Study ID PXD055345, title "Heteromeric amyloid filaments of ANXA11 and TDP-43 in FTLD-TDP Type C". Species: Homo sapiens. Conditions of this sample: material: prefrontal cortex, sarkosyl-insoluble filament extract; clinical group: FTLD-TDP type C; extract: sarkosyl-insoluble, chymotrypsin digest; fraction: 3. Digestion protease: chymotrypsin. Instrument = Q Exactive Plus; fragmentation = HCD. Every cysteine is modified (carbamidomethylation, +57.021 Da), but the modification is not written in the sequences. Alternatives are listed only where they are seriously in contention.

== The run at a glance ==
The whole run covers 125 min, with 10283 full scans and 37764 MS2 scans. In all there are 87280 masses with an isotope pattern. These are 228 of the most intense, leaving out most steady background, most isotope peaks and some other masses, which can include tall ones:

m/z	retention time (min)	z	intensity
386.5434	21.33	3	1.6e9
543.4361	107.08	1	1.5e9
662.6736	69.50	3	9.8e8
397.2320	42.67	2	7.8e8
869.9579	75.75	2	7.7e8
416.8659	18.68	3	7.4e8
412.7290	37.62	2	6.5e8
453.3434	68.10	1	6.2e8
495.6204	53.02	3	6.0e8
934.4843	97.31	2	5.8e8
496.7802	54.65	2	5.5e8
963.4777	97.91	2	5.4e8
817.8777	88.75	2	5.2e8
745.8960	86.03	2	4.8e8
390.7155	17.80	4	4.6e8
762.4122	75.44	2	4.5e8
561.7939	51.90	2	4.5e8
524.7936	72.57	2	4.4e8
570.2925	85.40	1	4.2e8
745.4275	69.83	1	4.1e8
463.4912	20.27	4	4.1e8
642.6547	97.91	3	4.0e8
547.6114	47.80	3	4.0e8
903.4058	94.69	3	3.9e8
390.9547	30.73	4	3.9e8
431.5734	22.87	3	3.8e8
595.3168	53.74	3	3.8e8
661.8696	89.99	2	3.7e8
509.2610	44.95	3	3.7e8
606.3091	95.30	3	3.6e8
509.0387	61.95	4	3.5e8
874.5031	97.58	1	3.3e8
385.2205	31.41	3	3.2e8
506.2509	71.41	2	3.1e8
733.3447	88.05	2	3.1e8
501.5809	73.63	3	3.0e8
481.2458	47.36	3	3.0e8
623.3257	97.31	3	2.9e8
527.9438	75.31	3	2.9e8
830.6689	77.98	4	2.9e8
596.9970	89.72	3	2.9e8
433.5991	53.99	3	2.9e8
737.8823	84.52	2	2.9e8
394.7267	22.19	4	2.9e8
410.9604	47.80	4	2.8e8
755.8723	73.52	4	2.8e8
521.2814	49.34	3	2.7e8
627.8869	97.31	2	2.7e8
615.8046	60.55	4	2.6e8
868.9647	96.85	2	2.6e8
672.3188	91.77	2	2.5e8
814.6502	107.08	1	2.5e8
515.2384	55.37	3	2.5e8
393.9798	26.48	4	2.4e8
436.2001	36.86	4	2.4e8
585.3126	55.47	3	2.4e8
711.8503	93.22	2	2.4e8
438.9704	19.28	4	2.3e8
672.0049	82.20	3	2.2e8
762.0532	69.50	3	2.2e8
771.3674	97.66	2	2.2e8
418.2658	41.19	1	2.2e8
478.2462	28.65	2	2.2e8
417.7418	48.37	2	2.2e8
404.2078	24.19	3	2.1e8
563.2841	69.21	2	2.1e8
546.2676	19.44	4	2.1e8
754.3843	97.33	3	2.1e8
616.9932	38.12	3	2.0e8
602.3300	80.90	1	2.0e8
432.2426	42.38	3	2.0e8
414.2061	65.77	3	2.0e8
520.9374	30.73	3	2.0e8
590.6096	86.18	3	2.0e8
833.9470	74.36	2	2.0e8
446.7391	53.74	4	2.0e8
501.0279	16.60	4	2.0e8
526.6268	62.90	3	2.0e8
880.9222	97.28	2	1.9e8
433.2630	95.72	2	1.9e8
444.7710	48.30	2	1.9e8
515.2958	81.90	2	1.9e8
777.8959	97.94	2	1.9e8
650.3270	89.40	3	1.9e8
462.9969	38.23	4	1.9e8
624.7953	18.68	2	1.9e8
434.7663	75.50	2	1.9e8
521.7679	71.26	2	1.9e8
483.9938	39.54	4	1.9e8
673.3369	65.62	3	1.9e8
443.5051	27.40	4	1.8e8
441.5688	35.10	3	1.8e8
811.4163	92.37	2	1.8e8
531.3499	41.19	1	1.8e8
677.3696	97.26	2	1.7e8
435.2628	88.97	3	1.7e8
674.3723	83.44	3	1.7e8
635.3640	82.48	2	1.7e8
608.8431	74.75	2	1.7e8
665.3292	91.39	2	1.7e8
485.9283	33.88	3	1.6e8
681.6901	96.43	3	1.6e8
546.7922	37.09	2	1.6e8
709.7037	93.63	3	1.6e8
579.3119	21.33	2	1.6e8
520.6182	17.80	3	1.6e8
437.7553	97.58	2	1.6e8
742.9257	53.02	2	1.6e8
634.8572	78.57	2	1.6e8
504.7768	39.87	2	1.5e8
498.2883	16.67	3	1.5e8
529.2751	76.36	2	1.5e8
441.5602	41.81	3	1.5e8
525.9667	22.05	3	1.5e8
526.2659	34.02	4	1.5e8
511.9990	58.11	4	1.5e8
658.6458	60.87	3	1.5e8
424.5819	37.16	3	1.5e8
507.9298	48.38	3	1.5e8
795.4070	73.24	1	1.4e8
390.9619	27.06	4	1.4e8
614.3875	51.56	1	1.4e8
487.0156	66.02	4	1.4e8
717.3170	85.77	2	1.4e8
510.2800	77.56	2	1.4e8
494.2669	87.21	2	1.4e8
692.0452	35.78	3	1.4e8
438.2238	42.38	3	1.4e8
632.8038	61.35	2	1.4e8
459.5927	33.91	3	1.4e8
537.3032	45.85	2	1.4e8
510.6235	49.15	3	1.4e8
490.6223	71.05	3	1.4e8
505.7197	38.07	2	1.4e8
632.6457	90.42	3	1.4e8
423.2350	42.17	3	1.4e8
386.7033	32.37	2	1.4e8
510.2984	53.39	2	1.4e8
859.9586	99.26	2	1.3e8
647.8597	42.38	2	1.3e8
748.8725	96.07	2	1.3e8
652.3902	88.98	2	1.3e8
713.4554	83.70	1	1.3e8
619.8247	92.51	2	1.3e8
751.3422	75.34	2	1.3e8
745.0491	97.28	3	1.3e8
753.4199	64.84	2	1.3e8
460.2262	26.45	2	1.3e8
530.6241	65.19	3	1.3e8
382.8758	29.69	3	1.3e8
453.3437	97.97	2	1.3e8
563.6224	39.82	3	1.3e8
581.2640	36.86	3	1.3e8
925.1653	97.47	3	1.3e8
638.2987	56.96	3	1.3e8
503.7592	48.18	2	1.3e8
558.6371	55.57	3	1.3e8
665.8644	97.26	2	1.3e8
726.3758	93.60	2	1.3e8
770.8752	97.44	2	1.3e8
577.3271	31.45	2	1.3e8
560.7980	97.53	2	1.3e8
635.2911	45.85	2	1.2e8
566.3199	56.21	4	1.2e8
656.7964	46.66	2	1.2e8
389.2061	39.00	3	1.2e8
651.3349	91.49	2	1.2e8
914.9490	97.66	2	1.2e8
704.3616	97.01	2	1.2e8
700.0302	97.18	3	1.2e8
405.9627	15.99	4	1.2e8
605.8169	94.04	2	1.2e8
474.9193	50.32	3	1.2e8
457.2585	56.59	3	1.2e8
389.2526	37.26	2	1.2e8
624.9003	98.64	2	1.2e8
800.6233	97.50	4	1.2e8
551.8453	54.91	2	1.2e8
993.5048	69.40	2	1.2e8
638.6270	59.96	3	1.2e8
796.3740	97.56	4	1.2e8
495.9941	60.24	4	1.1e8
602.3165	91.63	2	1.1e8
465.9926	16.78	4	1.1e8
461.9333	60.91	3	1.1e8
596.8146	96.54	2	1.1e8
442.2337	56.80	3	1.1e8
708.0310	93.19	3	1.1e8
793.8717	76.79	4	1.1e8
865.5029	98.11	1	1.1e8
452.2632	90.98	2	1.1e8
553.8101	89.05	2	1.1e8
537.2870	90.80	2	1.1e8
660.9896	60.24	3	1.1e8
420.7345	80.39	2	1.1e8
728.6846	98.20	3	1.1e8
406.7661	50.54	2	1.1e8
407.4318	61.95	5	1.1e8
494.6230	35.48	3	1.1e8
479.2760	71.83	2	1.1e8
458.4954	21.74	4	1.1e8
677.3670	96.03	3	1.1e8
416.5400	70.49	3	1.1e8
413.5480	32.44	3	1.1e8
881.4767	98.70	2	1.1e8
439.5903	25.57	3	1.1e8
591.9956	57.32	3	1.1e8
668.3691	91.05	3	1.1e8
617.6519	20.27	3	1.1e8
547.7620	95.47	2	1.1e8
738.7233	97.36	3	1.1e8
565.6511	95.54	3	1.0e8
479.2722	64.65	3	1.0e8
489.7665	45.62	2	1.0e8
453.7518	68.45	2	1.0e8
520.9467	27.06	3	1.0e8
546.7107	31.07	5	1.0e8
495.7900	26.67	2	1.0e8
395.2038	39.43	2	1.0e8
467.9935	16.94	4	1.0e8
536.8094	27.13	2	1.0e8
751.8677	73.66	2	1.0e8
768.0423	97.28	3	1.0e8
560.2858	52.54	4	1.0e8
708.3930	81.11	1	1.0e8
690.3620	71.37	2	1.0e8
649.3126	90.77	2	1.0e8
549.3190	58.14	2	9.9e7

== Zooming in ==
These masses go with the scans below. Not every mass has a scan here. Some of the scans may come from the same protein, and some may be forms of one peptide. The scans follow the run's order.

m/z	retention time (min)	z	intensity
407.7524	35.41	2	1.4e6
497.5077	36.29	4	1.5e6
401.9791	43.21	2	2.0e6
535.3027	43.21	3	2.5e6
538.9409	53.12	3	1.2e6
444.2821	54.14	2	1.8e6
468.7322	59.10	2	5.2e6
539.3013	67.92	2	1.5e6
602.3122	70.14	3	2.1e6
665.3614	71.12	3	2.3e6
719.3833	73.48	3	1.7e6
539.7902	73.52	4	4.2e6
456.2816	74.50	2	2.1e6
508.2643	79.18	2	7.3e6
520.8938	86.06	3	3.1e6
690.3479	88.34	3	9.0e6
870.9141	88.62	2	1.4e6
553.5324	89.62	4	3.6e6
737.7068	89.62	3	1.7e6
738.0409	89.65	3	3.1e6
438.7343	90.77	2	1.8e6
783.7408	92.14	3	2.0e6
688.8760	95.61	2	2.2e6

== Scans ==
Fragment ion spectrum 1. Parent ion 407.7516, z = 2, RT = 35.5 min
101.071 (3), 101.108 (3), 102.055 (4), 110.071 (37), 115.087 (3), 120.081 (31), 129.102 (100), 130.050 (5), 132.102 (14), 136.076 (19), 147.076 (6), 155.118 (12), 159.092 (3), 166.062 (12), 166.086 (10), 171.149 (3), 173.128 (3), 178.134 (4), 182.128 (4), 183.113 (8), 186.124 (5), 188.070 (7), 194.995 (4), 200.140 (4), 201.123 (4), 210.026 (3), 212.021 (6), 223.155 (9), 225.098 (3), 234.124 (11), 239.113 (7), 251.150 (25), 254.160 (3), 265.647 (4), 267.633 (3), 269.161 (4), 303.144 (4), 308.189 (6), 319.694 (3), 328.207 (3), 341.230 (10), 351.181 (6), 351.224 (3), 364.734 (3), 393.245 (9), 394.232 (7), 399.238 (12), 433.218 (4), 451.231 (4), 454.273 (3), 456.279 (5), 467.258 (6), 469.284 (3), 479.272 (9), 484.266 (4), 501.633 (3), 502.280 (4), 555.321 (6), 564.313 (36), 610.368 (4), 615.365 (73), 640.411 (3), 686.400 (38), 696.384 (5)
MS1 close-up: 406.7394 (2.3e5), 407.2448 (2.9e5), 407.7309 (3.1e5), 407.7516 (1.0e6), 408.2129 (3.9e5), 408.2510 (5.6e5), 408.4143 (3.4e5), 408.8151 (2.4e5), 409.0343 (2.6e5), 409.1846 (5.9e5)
Leading candidate: KAPRMVL
How sure: 55%
Peak annotations:
| m/z | ion |
|---|---|
| 132.102 | y1 |
| 615.365 | y5 |
| 308.189 | y5(2+) |
| 686.400 | y6 |
| 200.140 | b2 |
| 251.150 | y4-NH3(2+) |
| 182.128 | b2-H2O |
| 183.113 | b2-NH3 |
| 101.108 | a1 |
| 399.238 | parent-NH3(2+) |

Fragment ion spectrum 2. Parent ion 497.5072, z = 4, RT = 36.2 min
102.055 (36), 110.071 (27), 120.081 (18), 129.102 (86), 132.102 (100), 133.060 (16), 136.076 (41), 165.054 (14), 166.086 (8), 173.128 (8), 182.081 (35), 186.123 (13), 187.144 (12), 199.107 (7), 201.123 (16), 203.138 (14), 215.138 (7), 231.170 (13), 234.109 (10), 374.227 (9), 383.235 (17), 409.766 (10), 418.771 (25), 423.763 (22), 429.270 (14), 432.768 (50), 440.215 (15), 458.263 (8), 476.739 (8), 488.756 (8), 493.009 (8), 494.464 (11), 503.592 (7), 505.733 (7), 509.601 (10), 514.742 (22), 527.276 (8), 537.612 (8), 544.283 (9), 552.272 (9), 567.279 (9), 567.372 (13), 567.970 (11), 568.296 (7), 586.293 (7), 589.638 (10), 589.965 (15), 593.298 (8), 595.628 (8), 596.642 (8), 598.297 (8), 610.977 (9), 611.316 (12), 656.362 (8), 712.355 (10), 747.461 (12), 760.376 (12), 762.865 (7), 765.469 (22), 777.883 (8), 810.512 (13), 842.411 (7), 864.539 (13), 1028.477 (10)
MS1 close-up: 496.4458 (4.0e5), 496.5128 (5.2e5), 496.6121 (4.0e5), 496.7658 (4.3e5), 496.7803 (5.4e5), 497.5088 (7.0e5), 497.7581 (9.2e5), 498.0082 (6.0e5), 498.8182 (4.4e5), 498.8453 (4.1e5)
Leading candidate: EVCRSKHMPKSTIETAL
How sure: 90%
Peak annotations:
| m/z | ion |
|---|---|
| 132.102 | y1 |
| 203.138 | y2 |
| 760.376 | b6 |
| 1028.477 | b8 |
| 514.742 | b8(2+) |
| 842.411 | b14(2+) |
| 595.628 | b15(3+) |
| 440.215 | b7-H2O(2+) |
| 505.733 | b8-H2O(2+) |
| 712.355 | b12-H2O(2+) |
| 102.055 | a1 |
| 201.123 | a2 |
| 493.009 | parent-H2O(4+) |
| 656.362 | internal PKSTIE |
| 110.071 | imm(H) |

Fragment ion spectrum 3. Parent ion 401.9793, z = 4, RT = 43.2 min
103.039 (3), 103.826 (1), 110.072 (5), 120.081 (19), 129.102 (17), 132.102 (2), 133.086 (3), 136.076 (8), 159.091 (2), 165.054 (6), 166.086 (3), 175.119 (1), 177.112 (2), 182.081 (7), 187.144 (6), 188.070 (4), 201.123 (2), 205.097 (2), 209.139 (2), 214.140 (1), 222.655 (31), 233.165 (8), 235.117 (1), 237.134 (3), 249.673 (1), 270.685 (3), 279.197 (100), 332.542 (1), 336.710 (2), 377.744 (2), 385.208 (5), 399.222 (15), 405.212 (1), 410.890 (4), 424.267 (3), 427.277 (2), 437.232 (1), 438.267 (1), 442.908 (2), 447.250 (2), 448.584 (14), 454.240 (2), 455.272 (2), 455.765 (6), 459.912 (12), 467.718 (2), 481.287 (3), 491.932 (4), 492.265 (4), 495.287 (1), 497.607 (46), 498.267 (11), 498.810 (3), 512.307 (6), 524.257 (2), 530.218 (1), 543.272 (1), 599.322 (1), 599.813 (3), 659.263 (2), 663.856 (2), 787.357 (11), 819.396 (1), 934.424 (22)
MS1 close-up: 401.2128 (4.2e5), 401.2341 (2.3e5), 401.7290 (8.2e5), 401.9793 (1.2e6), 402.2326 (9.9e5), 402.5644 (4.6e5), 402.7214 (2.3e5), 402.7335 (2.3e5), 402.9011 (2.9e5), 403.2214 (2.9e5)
Leading candidate: IFKEREEDLRRL selected as M+1
How sure: 99%
Peak annotations:
| m/z | ion |
|---|---|
| 132.102 | y1 |
| 222.655 | y3(2+) |
| 279.197 | y4(2+) |
| 336.710 | y5(2+) |
| 448.584 | y10(3+) |
| 497.607 | y11(3+) |
| 524.257 | b8(2+) |
| 427.277 | y3-NH3 |
| 214.140 | y3-NH3(2+) |
| 270.685 | y4-NH3(2+) |
| 599.322 | y9-H2O(2+) |
| 599.813 | y9-NH3(2+) |
| 663.856 | y10-NH3(2+) |
| 233.165 | a2 |
| 405.212 | internal FKE |
| 530.218 | internal REED |
| 120.081 | imm(F) |

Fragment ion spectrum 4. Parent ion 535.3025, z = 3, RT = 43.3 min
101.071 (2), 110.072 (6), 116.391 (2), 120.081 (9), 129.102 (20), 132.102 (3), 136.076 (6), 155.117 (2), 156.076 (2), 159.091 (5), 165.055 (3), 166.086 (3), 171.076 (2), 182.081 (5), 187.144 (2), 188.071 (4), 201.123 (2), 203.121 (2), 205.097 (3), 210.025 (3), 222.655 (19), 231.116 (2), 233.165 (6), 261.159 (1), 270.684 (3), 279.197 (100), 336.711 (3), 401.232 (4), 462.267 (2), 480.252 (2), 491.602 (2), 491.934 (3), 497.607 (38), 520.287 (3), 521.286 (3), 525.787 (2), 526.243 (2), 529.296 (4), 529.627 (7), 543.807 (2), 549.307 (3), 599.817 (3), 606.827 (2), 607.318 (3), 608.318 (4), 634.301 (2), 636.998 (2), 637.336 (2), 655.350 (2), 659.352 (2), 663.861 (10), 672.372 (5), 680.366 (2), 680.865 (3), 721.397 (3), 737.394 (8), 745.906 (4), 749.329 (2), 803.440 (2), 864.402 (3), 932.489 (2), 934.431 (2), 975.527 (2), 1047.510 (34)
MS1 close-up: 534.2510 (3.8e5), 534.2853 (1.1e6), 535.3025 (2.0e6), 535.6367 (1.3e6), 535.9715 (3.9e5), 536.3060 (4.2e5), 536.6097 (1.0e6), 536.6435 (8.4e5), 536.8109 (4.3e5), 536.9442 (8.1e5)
Leading candidate: IFKEREEDLRRL
How sure: 99%
Peak annotations:
| m/z | ion |
|---|---|
| 132.102 | y1 |
| 222.655 | y3(2+) |
| 279.197 | y4(2+) |
| 336.711 | y5(2+) |
| 401.232 | y6(2+) |
| 543.807 | y8(2+) |
| 672.372 | y10(2+) |
| 745.906 | y11(2+) |
| 497.607 | y11(3+) |
| 261.159 | b2 |
| 803.440 | b6 |
| 932.489 | b7 |
| 1047.510 | b8 |
| 270.684 | y4-NH3(2+) |
| 599.817 | y9-NH3(2+) |
| 663.861 | y10-NH3(2+) |
| 737.394 | y11-NH3(2+) |
| 233.165 | a2 |
| 529.296 | parent-H2O(3+) |
| 529.627 | parent-NH3(3+) |
| 120.081 | imm(F) |

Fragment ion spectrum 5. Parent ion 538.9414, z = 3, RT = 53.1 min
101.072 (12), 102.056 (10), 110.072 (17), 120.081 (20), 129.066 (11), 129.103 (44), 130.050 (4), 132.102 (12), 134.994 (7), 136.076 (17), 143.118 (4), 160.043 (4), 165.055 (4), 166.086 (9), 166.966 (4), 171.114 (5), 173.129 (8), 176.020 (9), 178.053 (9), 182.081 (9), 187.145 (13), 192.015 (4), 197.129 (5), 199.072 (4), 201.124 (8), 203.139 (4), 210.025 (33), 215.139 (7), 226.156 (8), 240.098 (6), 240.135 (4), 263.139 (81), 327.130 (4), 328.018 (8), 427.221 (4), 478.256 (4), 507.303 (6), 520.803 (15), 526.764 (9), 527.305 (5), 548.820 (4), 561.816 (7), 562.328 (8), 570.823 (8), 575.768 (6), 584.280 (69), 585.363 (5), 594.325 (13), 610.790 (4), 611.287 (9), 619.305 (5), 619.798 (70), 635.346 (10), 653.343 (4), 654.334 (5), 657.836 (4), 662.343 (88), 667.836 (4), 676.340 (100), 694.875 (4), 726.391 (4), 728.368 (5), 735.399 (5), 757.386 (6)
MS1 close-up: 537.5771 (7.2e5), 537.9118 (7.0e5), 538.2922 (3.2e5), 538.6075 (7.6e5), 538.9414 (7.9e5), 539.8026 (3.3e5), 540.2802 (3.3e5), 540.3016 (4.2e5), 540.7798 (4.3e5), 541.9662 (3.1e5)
Leading candidate: TGSEIRHRDDALPF selected as M+1
How sure: 90%
Peak annotations:
| m/z | ion |
|---|---|
| 166.086 | y1 |
| 263.139 | y2 |
| 728.368 | y12(2+) |
| 526.764 | b9(2+) |
| 584.280 | b10(2+) |
| 619.798 | b11(2+) |
| 676.340 | b12(2+) |
| 575.768 | b10-NH3(2+) |
| 610.790 | b11-H2O(2+) |
| 611.287 | b11-NH3(2+) |
| 102.056 | imm(E) |
| 110.072 | imm(H) |
| 120.081 | imm(F) |

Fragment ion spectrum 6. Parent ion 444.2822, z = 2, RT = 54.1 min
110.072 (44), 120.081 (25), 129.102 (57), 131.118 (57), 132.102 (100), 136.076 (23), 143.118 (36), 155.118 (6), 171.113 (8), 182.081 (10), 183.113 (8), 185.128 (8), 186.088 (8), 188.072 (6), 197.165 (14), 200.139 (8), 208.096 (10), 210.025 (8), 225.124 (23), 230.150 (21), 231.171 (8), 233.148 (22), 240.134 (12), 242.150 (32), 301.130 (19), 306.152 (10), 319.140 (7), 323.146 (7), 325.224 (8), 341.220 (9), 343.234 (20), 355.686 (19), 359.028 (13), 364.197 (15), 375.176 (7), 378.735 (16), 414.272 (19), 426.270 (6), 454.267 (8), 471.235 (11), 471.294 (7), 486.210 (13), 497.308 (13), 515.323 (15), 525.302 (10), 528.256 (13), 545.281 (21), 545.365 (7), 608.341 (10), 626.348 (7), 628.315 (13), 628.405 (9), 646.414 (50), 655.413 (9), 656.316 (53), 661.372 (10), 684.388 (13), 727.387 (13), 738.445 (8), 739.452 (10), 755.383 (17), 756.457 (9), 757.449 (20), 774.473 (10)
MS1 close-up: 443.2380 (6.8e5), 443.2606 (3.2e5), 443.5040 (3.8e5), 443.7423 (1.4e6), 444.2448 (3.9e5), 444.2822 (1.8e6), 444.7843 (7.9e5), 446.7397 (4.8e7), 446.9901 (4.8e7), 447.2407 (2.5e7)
Leading candidate: LQTKIATL
How sure: 99%
Peak annotations:
| m/z | ion |
|---|---|
| 132.102 | y1 |
| 233.148 | y2 |
| 545.365 | y5 |
| 646.414 | y6 |
| 774.473 | y7 |
| 242.150 | b2 |
| 471.294 | b4 |
| 655.413 | b6 |
| 756.457 | b7 |
| 378.735 | b7(2+) |
| 628.405 | y6-H2O |
| 757.449 | y7-NH3 |
| 225.124 | b2-NH3 |
| 454.267 | b4-NH3 |
| 738.445 | b7-H2O |
| 325.224 | internal TKI-H2O |
| 343.234 | internal TKI |
| 414.272 | internal TKIA |

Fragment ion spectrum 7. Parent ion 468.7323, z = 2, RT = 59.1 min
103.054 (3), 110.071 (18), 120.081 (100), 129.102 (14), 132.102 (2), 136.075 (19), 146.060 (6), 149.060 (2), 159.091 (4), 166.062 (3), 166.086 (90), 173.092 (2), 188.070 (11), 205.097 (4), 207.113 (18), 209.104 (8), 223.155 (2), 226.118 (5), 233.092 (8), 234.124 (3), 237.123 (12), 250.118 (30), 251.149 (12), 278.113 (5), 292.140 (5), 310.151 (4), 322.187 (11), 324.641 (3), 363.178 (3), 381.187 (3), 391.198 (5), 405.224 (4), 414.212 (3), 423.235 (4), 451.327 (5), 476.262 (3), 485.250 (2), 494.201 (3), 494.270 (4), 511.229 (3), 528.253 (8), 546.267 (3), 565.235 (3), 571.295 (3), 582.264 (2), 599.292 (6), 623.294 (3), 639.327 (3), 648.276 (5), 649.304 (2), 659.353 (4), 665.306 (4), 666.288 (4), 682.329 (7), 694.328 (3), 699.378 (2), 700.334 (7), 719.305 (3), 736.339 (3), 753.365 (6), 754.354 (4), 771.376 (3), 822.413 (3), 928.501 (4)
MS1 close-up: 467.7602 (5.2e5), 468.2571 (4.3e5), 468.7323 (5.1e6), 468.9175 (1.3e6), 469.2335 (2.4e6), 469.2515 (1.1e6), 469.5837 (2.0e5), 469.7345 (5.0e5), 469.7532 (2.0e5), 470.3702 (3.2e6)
Leading candidate: NYLHATAF
How sure: 99%
Peak annotations:
| m/z | ion |
|---|---|
| 166.086 | y1 |
| 237.123 | y2 |
| 546.267 | y5 |
| 659.353 | y6 |
| 822.413 | y7 |
| 278.113 | b2 |
| 391.198 | b3 |
| 528.253 | b4 |
| 599.292 | b5 |
| 700.334 | b6 |
| 771.376 | b7 |
| 511.229 | b4-NH3 |
| 582.264 | b5-NH3 |
| 682.329 | b6-H2O |
| 753.365 | b7-H2O |
| 754.354 | b7-NH3 |
| 250.118 | a2 |
| 571.295 | a5 |
| 173.092 | internal AT |
| 209.104 | internal HA |
| 223.155 | internal LH-CO |
| 251.149 | internal LH |
| 292.140 | internal HAT-H2O |
| 310.151 | internal HAT |
| 322.187 | internal LHA |
| 381.187 | internal HATA |
| 414.212 | internal YLH |
| 423.235 | internal LHAT |
| 485.250 | internal YLHA |
| 110.071 | imm(H) |
| 120.081 | imm(F) |
| 136.075 | imm(Y) |

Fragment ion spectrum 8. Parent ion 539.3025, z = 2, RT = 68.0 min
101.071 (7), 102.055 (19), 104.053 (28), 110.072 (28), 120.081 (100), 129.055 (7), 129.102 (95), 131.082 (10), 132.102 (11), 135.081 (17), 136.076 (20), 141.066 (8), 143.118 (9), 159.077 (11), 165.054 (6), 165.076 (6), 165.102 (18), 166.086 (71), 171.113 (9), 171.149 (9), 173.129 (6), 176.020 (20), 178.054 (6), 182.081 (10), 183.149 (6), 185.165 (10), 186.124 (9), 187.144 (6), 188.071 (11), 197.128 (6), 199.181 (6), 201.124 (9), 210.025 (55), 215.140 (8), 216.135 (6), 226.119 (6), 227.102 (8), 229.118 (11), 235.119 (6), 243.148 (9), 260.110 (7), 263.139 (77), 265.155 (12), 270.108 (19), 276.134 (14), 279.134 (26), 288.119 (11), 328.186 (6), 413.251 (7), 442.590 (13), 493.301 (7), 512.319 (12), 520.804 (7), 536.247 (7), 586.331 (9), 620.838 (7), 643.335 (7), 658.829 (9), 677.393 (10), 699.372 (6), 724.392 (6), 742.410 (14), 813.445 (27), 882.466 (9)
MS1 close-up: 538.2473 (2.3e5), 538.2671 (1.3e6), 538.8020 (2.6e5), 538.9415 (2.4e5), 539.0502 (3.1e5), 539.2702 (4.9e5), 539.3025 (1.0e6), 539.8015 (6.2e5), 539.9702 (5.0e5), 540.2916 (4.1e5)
Leading candidate: ASEINKVAVF
How sure: 99%
Peak annotations:
| m/z | ion |
|---|---|
| 166.086 | y1 |
| 265.155 | y2 |
| 677.393 | y6 |
| 159.077 | b2 |
| 288.119 | b3 |
| 643.335 | b6 |
| 742.410 | b7 |
| 813.445 | b8 |
| 141.066 | b2-H2O |
| 270.108 | b3-H2O |
| 131.082 | a2 |
| 413.251 | internal NKVA |
| 102.055 | imm(E) |
| 120.081 | imm(F) |

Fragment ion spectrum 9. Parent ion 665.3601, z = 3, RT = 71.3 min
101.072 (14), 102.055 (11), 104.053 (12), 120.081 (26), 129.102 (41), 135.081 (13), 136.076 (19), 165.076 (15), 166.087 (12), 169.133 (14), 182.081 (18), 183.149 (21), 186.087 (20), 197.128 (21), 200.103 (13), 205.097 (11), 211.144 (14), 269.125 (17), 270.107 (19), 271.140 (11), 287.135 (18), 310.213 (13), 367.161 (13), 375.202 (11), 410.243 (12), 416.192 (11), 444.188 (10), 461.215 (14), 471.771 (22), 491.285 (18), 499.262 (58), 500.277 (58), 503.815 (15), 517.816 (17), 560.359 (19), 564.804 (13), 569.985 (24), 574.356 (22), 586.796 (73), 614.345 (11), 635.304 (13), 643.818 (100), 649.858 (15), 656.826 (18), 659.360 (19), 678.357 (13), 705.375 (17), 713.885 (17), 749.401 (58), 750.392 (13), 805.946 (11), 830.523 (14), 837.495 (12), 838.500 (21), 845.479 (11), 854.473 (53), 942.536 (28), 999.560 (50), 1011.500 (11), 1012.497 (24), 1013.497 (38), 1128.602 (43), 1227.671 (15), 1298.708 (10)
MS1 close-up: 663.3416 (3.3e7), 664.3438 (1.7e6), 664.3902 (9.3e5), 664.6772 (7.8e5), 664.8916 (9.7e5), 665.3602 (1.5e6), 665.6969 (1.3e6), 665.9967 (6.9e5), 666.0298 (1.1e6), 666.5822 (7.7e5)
Leading candidate: QGTPLAQAVEGPSENVRKL
How sure: 99%
Peak annotations:
| m/z | ion |
|---|---|
| 845.479 | y7 |
| 942.536 | y8 |
| 471.771 | y8(2+) |
| 999.560 | y9 |
| 1128.602 | y10 |
| 564.804 | y10(2+) |
| 1227.671 | y11 |
| 1298.708 | y12 |
| 649.858 | y12(2+) |
| 713.885 | y13(2+) |
| 749.401 | y14(2+) |
| 805.946 | y15(2+) |
| 854.473 | y16(2+) |
| 569.985 | y16(3+) |
| 186.087 | b2 |
| 287.135 | b3 |
| 705.375 | y13-NH3(2+) |
| 269.125 | b3-H2O |
| 270.107 | b3-NH3 |
| 367.161 | b4-NH3 |
| 678.357 | b7-H2O |
| 101.072 | a1 |
| 659.360 | parent-H2O(3+) |
| 183.149 | internal PL-CO |
| 200.103 | internal AQ |
| 211.144 | internal PL |
| 271.140 | internal AQA |
| 499.262 | internal ENVR |
| 102.055 | imm(E) |

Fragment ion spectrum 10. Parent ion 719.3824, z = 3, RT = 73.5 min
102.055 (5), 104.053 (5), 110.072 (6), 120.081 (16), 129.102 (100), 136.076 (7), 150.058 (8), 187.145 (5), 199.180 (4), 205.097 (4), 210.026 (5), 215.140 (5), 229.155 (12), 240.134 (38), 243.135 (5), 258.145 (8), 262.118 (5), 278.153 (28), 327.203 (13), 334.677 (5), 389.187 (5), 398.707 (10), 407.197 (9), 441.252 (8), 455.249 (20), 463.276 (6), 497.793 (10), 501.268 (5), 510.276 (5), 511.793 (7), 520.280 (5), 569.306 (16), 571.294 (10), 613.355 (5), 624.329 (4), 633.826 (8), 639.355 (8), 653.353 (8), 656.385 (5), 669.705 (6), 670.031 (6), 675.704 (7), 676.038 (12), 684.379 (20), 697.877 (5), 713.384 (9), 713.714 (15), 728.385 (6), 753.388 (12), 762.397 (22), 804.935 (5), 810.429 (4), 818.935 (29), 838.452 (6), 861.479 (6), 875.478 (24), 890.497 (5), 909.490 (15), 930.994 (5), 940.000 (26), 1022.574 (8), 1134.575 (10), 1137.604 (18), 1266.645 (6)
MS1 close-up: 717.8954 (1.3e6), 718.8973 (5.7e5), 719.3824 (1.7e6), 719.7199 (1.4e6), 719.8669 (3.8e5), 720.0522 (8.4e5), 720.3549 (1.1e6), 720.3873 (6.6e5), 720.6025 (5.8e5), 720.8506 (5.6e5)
Leading candidate: GNKRDLPGALDEKELIEKM
How sure: 99%
Peak annotations:
| m/z | ion |
|---|---|
| 150.058 | y1 |
| 278.153 | y2 |
| 407.197 | y3 |
| 520.280 | y4 |
| 890.497 | y7 |
| 510.276 | y8(2+) |
| 1134.575 | y9 |
| 624.329 | y10(2+) |
| 571.294 | b5 |
| 684.379 | b6 |
| 838.452 | b8 |
| 909.490 | b9 |
| 455.249 | b9(2+) |
| 1022.574 | b10 |
| 511.793 | b10(2+) |
| 1137.604 | b11 |
| 569.306 | b11(2+) |
| 1266.645 | b12 |
| 633.826 | b12(2+) |
| 697.877 | b13(2+) |
| 818.935 | b15(2+) |
| 875.478 | b16(2+) |
| 940.000 | b17(2+) |
| 389.187 | y3-H2O |
| 501.268 | y8-H2O(2+) |
| 753.388 | b14-H2O(2+) |
| 810.429 | b15-NH3(2+) |
| 930.994 | b17-H2O(2+) |
| 656.385 | a6 |
| 713.384 | parent-H2O(3+) |
| 713.714 | parent-NH3(3+) |
| 215.140 | internal EL-CO |
| 240.134 | internal EK-H2O |
| 243.135 | internal EL |
| 258.145 | internal EK |
| 102.055 | imm(E) |
| 104.053 | imm(M) |

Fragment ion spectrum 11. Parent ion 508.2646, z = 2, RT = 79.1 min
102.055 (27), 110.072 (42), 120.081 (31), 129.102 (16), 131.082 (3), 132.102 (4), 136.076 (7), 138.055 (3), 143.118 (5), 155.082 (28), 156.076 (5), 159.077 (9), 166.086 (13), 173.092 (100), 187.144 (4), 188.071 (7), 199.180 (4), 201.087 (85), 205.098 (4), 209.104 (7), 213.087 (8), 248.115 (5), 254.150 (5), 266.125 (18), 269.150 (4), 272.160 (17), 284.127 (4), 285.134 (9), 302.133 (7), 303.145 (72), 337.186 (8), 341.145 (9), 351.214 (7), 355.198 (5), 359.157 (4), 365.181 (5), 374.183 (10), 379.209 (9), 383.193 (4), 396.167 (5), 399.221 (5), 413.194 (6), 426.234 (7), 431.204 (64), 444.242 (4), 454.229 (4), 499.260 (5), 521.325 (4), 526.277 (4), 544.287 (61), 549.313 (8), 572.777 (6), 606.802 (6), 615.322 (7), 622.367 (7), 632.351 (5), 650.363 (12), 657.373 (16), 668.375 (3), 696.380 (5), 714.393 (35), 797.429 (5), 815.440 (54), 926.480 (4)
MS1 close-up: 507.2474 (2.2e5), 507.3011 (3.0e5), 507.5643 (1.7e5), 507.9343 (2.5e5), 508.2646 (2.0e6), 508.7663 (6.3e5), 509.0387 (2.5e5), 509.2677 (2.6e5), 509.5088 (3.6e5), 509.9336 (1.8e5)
Leading candidate: AETGLLGAHF
How sure: 99%
Peak annotations:
| m/z | ion |
|---|---|
| 166.086 | y1 |
| 303.145 | y2 |
| 374.183 | y3 |
| 431.204 | y4 |
| 544.287 | y5 |
| 657.373 | y6 |
| 714.393 | y7 |
| 815.440 | y8 |
| 201.087 | b2 |
| 302.133 | b3 |
| 359.157 | b4 |
| 285.134 | y2-H2O |
| 413.194 | y4-H2O |
| 797.429 | y8-H2O |
| 399.221 | y8-H2O(2+) |
| 926.480 | y9-H2O |
| 284.127 | b3-H2O |
| 341.145 | b4-H2O |
| 454.229 | b5-H2O |
| 173.092 | a2 |
| 499.260 | parent-H2O(2+) |
| 131.082 | internal TG-CO |
| 159.077 | internal TG |
| 209.104 | internal AH |
| 254.150 | internal TGL-H2O |
| 266.125 | internal GAH |
| 272.160 | internal TGL |
| 379.209 | internal LGAH |
| 102.055 | imm(E) |
| 110.072 | imm(H) |
| 120.081 | imm(F) |

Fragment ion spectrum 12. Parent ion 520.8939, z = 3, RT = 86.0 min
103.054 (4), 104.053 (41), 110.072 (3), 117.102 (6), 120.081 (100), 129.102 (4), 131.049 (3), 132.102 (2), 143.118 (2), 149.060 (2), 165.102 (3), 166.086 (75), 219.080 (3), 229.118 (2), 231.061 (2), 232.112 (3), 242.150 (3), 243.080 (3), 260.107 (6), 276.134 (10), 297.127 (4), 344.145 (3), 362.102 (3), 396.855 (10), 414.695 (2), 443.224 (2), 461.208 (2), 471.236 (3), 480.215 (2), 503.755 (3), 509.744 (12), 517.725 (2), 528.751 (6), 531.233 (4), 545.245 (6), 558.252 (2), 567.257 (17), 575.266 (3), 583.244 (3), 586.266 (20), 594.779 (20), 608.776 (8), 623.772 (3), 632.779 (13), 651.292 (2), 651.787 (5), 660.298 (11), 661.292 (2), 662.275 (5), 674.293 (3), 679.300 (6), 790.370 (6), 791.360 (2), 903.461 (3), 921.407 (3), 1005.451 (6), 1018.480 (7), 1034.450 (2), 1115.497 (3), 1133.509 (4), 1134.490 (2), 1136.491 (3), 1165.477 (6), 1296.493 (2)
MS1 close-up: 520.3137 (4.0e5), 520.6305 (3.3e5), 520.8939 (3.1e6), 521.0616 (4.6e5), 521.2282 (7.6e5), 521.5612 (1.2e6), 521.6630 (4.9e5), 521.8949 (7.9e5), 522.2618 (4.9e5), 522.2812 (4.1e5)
Leading candidate: VCDRMKIDDMMF
How sure: 99%
Peak annotations:
| m/z | ion |
|---|---|
| 166.086 | y1 |
| 297.127 | y2 |
| 651.292 | y10(2+) |
| 260.107 | b2 |
| 531.233 | b4 |
| 662.275 | b5 |
| 790.370 | b6 |
| 903.461 | b7 |
| 1018.480 | b8 |
| 509.744 | b8(2+) |
| 1133.509 | b9 |
| 567.257 | b9(2+) |
| 632.779 | b10(2+) |
| 443.224 | b7-H2O(2+) |
| 1115.497 | b9-H2O |
| 558.252 | b9-H2O(2+) |
| 623.772 | b10-H2O(2+) |
| 232.112 | a2 |
| 229.118 | internal ID |
| 231.061 | internal DD |
| 344.145 | internal IDD |
| 362.102 | internal DDM |
| 104.053 | imm(M) |
| 120.081 | imm(F) |

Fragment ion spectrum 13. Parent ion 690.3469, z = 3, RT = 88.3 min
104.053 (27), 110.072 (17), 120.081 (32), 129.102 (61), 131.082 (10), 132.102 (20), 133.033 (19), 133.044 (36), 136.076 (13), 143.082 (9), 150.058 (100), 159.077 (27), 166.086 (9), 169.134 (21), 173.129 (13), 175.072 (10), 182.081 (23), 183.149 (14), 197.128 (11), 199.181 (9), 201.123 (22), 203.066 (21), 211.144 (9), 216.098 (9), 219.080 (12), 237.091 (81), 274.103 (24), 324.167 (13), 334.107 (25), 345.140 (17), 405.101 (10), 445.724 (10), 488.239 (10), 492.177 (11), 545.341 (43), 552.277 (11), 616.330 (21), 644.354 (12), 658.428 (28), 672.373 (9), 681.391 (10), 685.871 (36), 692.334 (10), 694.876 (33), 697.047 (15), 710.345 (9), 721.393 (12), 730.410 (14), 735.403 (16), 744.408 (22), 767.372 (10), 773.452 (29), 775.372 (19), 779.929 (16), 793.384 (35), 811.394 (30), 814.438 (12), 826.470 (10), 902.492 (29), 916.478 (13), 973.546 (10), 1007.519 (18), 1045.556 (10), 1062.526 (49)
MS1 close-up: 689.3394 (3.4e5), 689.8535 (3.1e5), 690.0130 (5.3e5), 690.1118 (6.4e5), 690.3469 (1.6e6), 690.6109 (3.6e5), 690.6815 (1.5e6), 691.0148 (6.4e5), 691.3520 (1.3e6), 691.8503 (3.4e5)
Leading candidate: VSHLDGTTPVCEDIGRSLL
How sure: 99%
Peak annotations:
| m/z | ion |
|---|---|
| 132.102 | y1 |
| 545.341 | y5 |
| 658.428 | y6 |
| 773.452 | y7 |
| 902.492 | y8 |
| 1062.526 | y9 |
| 324.167 | b3 |
| 552.277 | b5 |
| 710.345 | b7 |
| 811.394 | b8 |
| 1007.519 | b10 |
| 692.334 | b7-H2O |
| 793.384 | b8-H2O |
| 445.724 | b9-H2O(2+) |
| 274.103 | internal DGT |
| 110.072 | imm(H) |
| 133.044 | imm(C(cam)) |

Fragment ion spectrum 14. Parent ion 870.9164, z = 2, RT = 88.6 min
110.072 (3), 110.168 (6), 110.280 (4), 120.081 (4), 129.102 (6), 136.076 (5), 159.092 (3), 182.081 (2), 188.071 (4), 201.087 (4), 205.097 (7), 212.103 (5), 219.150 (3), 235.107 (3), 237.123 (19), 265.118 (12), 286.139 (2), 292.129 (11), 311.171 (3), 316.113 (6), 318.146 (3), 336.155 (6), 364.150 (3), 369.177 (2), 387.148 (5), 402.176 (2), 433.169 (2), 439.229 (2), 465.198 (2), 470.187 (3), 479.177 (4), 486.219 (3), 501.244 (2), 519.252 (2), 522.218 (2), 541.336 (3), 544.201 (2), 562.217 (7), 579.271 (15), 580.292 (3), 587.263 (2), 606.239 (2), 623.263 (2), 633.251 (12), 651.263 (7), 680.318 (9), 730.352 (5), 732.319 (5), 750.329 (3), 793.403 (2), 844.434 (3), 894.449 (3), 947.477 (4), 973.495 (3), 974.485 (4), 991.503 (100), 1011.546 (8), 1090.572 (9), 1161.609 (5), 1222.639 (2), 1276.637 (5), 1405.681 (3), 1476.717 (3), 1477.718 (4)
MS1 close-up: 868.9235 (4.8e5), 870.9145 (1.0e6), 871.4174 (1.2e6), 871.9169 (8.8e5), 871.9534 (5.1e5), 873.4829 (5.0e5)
Leading candidate: TYAEDAVPTLTPCRF
How sure: 99%
Peak annotations:
| m/z | ion |
|---|---|
| 579.271 | y4 |
| 680.318 | y5 |
| 793.403 | y6 |
| 894.449 | y7 |
| 991.503 | y8 |
| 1090.572 | y9 |
| 1161.609 | y10 |
| 1276.637 | y11 |
| 1405.681 | y12 |
| 1476.717 | y13 |
| 265.118 | b2 |
| 336.155 | b3 |
| 465.198 | b4 |
| 651.263 | b6 |
| 750.329 | b7 |
| 973.495 | y8-H2O |
| 974.485 | y8-NH3 |
| 730.352 | y13-NH3(2+) |
| 318.146 | b3-H2O |
| 562.217 | b5-H2O |
| 633.251 | b6-H2O |
| 732.319 | b7-H2O |
| 237.123 | a2 |
| 623.263 | a6 |
| 201.087 | internal AE |
| 235.107 | internal YA |
| 286.139 | internal DAV |
| 316.113 | internal AED |
| 364.150 | internal YAE |
| 479.177 | internal YAED |
| 120.081 | imm(F) |
| 136.076 | imm(Y) |
| 1477.718 | y13 13C |

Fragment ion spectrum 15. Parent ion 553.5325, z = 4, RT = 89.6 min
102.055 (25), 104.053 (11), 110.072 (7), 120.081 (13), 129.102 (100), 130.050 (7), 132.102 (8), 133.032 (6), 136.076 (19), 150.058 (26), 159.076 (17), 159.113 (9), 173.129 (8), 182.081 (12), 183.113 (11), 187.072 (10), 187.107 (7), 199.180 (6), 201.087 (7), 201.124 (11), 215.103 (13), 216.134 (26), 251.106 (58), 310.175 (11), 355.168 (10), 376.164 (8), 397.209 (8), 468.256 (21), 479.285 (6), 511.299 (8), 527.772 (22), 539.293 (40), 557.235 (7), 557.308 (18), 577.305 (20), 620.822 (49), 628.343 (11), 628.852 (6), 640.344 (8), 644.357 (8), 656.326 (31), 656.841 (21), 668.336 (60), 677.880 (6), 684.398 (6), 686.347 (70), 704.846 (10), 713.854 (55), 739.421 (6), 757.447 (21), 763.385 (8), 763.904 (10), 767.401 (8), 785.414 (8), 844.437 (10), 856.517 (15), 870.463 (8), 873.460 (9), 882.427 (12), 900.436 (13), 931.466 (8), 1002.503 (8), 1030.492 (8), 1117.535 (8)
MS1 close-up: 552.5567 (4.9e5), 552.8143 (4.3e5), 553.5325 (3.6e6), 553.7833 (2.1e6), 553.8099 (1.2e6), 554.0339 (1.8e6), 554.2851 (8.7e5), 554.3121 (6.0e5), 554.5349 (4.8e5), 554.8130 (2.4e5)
Leading candidate: ESRIAEVDASVVREICSKY
How sure: 99%
Peak annotations:
| m/z | ion |
|---|---|
| 182.081 | y1 |
| 310.175 | y2 |
| 397.209 | y3 |
| 557.235 | y4 |
| 527.772 | y8(2+) |
| 577.305 | y9(2+) |
| 620.822 | y10(2+) |
| 713.854 | y12(2+) |
| 763.385 | y13(2+) |
| 557.308 | b5 |
| 686.347 | b6 |
| 785.414 | b7 |
| 900.436 | b8 |
| 704.846 | y12-H2O(2+) |
| 355.168 | b3-H2O |
| 468.256 | b4-H2O |
| 539.293 | b5-H2O |
| 668.336 | b6-H2O |
| 767.401 | b7-H2O |
| 882.427 | b8-H2O |
| 102.055 | a1 |
| 159.076 | internal AS |
| 159.113 | internal SV-CO |
| 187.072 | internal DA |
| 187.107 | internal SV |
| 201.087 | internal AE |
| 215.103 | internal VD |
| 216.134 | internal SK |
| 376.164 | internal CSK |
| 136.076 | imm(Y) |

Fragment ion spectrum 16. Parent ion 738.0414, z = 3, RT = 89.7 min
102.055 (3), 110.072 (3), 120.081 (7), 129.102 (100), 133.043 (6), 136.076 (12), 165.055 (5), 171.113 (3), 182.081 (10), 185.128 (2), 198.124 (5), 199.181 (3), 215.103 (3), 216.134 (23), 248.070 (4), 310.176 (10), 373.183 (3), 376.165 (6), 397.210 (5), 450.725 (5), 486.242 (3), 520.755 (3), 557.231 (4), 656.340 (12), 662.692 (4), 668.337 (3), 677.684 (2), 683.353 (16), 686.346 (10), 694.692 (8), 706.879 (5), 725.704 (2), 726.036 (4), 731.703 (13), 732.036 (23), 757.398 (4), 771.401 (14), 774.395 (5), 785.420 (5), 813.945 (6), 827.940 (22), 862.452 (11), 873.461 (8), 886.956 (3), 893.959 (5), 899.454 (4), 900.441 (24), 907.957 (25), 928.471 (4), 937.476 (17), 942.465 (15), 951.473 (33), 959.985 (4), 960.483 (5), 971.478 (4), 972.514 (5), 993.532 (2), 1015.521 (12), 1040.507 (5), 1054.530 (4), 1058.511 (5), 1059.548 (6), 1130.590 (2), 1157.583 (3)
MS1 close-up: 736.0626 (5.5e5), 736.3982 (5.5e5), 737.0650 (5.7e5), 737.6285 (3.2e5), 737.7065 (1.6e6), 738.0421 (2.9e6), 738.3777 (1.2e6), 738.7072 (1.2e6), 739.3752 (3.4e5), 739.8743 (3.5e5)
Leading candidate: ESRIAEVDASVVREICSKY selected as M+1
How sure: 99%
Peak annotations:
| m/z | ion |
|---|---|
| 182.081 | y1 |
| 310.176 | y2 |
| 397.210 | y3 |
| 1054.530 | y8 |
| 656.340 | y11(2+) |
| 694.692 | y18(3+) |
| 373.183 | b3 |
| 686.346 | b6 |
| 785.420 | b7 |
| 900.441 | b8 |
| 450.725 | b8(2+) |
| 971.478 | b9 |
| 486.242 | b9(2+) |
| 1058.511 | b10 |
| 1157.583 | b11 |
| 706.879 | b13(2+) |
| 771.401 | b14(2+) |
| 827.940 | b15(2+) |
| 907.957 | b16(2+) |
| 951.473 | b17(2+) |
| 1015.521 | b18(2+) |
| 668.337 | b6-H2O |
| 1040.507 | b10-H2O |
| 520.755 | b10-H2O(2+) |
| 942.465 | b17-H2O(2+) |
| 102.055 | a1 |
| 731.703 | parent-H2O(3+) |
| 732.036 | parent-NH3(3+) |
| 185.128 | internal IA |
| 198.124 | internal SK-H2O |
| 215.103 | internal VD |
| 216.134 | internal SK |
| 248.070 | internal CS |
| 376.165 | internal CSK |
| 133.043 | imm(C(cam)) |
| 136.076 | imm(Y) |

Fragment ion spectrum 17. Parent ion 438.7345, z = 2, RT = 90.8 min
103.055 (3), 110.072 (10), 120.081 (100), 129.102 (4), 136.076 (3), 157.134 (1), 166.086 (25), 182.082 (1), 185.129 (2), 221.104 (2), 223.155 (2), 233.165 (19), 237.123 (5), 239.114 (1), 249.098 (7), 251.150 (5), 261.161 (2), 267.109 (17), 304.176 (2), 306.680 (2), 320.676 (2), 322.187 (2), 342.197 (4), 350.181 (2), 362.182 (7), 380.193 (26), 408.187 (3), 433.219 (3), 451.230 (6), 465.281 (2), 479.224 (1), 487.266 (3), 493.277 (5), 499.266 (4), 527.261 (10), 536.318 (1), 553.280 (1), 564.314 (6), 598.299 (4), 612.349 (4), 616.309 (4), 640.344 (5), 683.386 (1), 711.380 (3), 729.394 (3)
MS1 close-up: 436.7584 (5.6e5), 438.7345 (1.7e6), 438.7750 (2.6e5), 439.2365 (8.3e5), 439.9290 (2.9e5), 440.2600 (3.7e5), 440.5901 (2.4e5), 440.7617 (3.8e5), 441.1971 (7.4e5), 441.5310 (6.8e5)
Leading candidate: FLEHLAF
How sure: 99%
Peak annotations:
| m/z | ion |
|---|---|
| 166.086 | y1 |
| 237.123 | y2 |
| 487.266 | y4 |
| 616.309 | y5 |
| 729.394 | y6 |
| 261.161 | b2 |
| 527.261 | b4 |
| 640.344 | b5 |
| 320.676 | b5(2+) |
| 711.380 | b6 |
| 598.299 | y5-H2O |
| 233.165 | a2 |
| 499.266 | a4 |
| 612.349 | a5 |
| 683.386 | a6 |
| 157.134 | internal LA-CO |
| 185.129 | internal LA |
| 223.155 | internal HL-CO |
| 239.114 | internal EH-CO |
| 249.098 | internal EH-H2O |
| 251.150 | internal HL |
| 267.109 | internal EH |
| 322.187 | internal HLA |
| 362.182 | internal LEH-H2O |
| 380.193 | internal LEH |
| 451.230 | internal EHLA |
| 493.277 | internal LEHL |
| 110.072 | imm(H) |
| 120.081 | imm(F) |

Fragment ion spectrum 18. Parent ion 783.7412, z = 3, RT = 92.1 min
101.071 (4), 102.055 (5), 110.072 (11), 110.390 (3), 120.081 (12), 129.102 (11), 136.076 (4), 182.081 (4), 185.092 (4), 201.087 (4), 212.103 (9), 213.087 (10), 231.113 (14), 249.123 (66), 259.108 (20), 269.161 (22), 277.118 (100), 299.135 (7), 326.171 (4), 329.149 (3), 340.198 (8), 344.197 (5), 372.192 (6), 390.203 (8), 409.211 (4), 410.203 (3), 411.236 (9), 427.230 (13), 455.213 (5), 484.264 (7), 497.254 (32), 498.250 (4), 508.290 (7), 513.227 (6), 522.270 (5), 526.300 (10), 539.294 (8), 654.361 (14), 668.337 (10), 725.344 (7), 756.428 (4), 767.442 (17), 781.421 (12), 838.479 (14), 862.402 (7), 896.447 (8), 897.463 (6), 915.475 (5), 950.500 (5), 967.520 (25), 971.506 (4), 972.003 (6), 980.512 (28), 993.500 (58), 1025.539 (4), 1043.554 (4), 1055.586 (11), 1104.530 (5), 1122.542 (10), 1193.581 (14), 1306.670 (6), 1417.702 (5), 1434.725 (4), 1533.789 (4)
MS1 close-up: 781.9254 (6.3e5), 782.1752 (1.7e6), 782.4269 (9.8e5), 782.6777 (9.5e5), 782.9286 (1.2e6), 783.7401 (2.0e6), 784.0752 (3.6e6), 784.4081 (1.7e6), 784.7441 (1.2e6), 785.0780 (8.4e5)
Leading candidate: EFIPNSKVQLAEPDLEQAAHL
How sure: 99%
Peak annotations:
| m/z | ion |
|---|---|
| 269.161 | y2 |
| 340.198 | y3 |
| 411.236 | y4 |
| 539.294 | y5 |
| 668.337 | y6 |
| 781.421 | y7 |
| 896.447 | y8 |
| 993.500 | y9 |
| 497.254 | y9(2+) |
| 1122.542 | y10 |
| 1193.581 | y11 |
| 1306.670 | y12 |
| 1434.725 | y13 |
| 1533.789 | y14 |
| 980.512 | y18(2+) |
| 277.118 | b2 |
| 390.203 | b3 |
| 1043.554 | b9 |
| 1104.530 | y10-H2O |
| 1417.702 | y13-NH3 |
| 971.506 | y18-H2O(2+) |
| 972.003 | y18-NH3(2+) |
| 259.108 | b2-H2O |
| 372.192 | b3-H2O |
| 1025.539 | b9-H2O |
| 102.055 | a1 |
| 249.123 | a2 |
| 185.092 | internal PD-CO |
| 201.087 | internal AE |
| 212.103 | internal PN |
| 213.087 | internal PD |
| 299.135 | internal PNS |
| 326.171 | internal PDL |
| 427.230 | internal PNSK |
| 455.213 | internal EPDL |
| 526.300 | internal PNSKV |
| 654.361 | internal PNSKVQ |
| 101.071 | imm(Q) |
| 110.072 | imm(H) |
| 120.081 | imm(F) |

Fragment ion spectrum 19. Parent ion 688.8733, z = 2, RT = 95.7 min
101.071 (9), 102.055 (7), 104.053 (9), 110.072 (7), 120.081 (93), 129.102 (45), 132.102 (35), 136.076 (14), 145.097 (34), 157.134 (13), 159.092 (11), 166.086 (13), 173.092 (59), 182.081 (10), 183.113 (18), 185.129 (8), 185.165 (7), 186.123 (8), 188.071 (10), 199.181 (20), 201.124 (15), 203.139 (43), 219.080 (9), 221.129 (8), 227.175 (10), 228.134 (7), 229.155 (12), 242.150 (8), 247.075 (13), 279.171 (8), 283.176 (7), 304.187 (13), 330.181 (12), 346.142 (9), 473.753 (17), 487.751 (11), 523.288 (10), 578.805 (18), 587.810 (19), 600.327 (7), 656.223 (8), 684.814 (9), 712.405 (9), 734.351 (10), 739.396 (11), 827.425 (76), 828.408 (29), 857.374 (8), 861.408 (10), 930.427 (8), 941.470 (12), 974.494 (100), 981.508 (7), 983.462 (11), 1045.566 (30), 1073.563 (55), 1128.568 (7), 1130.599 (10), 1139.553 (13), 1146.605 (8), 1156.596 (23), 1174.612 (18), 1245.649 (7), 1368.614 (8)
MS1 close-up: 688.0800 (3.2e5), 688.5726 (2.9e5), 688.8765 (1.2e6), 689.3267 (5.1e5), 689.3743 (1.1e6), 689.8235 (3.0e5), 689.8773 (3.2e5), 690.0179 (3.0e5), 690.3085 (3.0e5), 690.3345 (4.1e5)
Leading candidate: LLDRDVDFVTAL
How sure: 99%
Peak annotations:
| m/z | ion |
|---|---|
| 132.102 | y1 |
| 203.139 | y2 |
| 304.187 | y3 |
| 227.175 | b2 |
| 712.405 | b6 |
| 827.425 | b7 |
| 974.494 | b8 |
| 487.751 | b8(2+) |
| 1073.563 | b9 |
| 1174.612 | b10 |
| 587.810 | b10(2+) |
| 1245.649 | b11 |
| 185.129 | y2-H2O |
| 1156.596 | b10-H2O |
| 578.805 | b10-H2O(2+) |
| 199.181 | a2 |
| 1045.566 | a9 |
| 145.097 | internal TA-CO |
| 173.092 | internal TA |
| 183.113 | internal VT-H2O |
| 201.124 | internal VT |
| 120.081 | imm(F) |

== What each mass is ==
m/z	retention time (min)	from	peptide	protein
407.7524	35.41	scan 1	KAPRMVL (uncertain)	UQCRC1, if the peptide is right
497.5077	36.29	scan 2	EVCRSKHMPKSTIETAL	TACO1
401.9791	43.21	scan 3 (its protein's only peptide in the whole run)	IFKEREEDLRRL selected as M+1	RRAGA (or a close relative) (rests on one peptide)
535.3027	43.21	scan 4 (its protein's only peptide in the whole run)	IFKEREEDLRRL	RRAGA (or a close relative) (rests on one peptide)
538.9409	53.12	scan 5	TGSEIRHRDDALPF selected as M+1	UQCRC1
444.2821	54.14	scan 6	LQTKIATL	MRPL1
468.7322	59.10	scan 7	NYLHATAF	UQCRC1
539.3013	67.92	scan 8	ASEINKVAVF	MRPL1
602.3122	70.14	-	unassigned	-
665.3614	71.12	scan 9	QGTPLAQAVEGPSENVRKL	UQCRC1
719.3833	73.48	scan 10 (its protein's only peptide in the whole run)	GNKRDLPGALDEKELIEKM	ARL8A (rests on one peptide)
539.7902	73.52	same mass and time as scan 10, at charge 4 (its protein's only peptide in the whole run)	GNKRDLPGALDEKELIEKM	ARL8A (rests on one peptide)
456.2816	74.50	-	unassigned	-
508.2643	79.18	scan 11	AETGLLGAHF	UQCRC1
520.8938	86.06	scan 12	VCDRMKIDDMMF	UQCRC1
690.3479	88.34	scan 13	VSHLDGTTPVCEDIGRSLL	UQCRC1
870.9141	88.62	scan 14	TYAEDAVPTLTPCRF	UQCRC1
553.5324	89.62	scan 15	ESRIAEVDASVVREICSKY	UQCRC1
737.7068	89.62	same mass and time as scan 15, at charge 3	ESRIAEVDASVVREICSKY	UQCRC1
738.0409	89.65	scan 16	ESRIAEVDASVVREICSKY selected as M+1	UQCRC1
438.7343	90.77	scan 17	FLEHLAF	UQCRC1
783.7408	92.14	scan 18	EFIPNSKVQLAEPDLEQAAHL	TACO1
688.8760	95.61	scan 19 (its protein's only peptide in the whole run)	LLDRDVDFVTAL	VPS33B (rests on one peptide)

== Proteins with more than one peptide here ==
- Scans 2 and 18: 2 peptides of Translational activator of cytochrome c oxidase 1 (TACO1, Q9BSH4). These scans cover residues 110-126 and 259-279 of its 297 residues.
- Scans 5, 7, 9, 11, 12, 13, 14, 15, 16 and 17: 9 peptides of Cytochrome b-c1 complex subunit 1, mitochondrial (UQCRC1, P31930). These scans cover residues 92-98, 185-211, 256-284, 349-370, 400-418 and 430-448 of its 480 residues. Scan 1 may belong here too.
- Scans 6 and 8: 2 peptides of Large ribosomal subunit protein uL1m (MRPL1, Q9BYD6). These scans cover residues 151-160 and 253-260 of its 325 residues.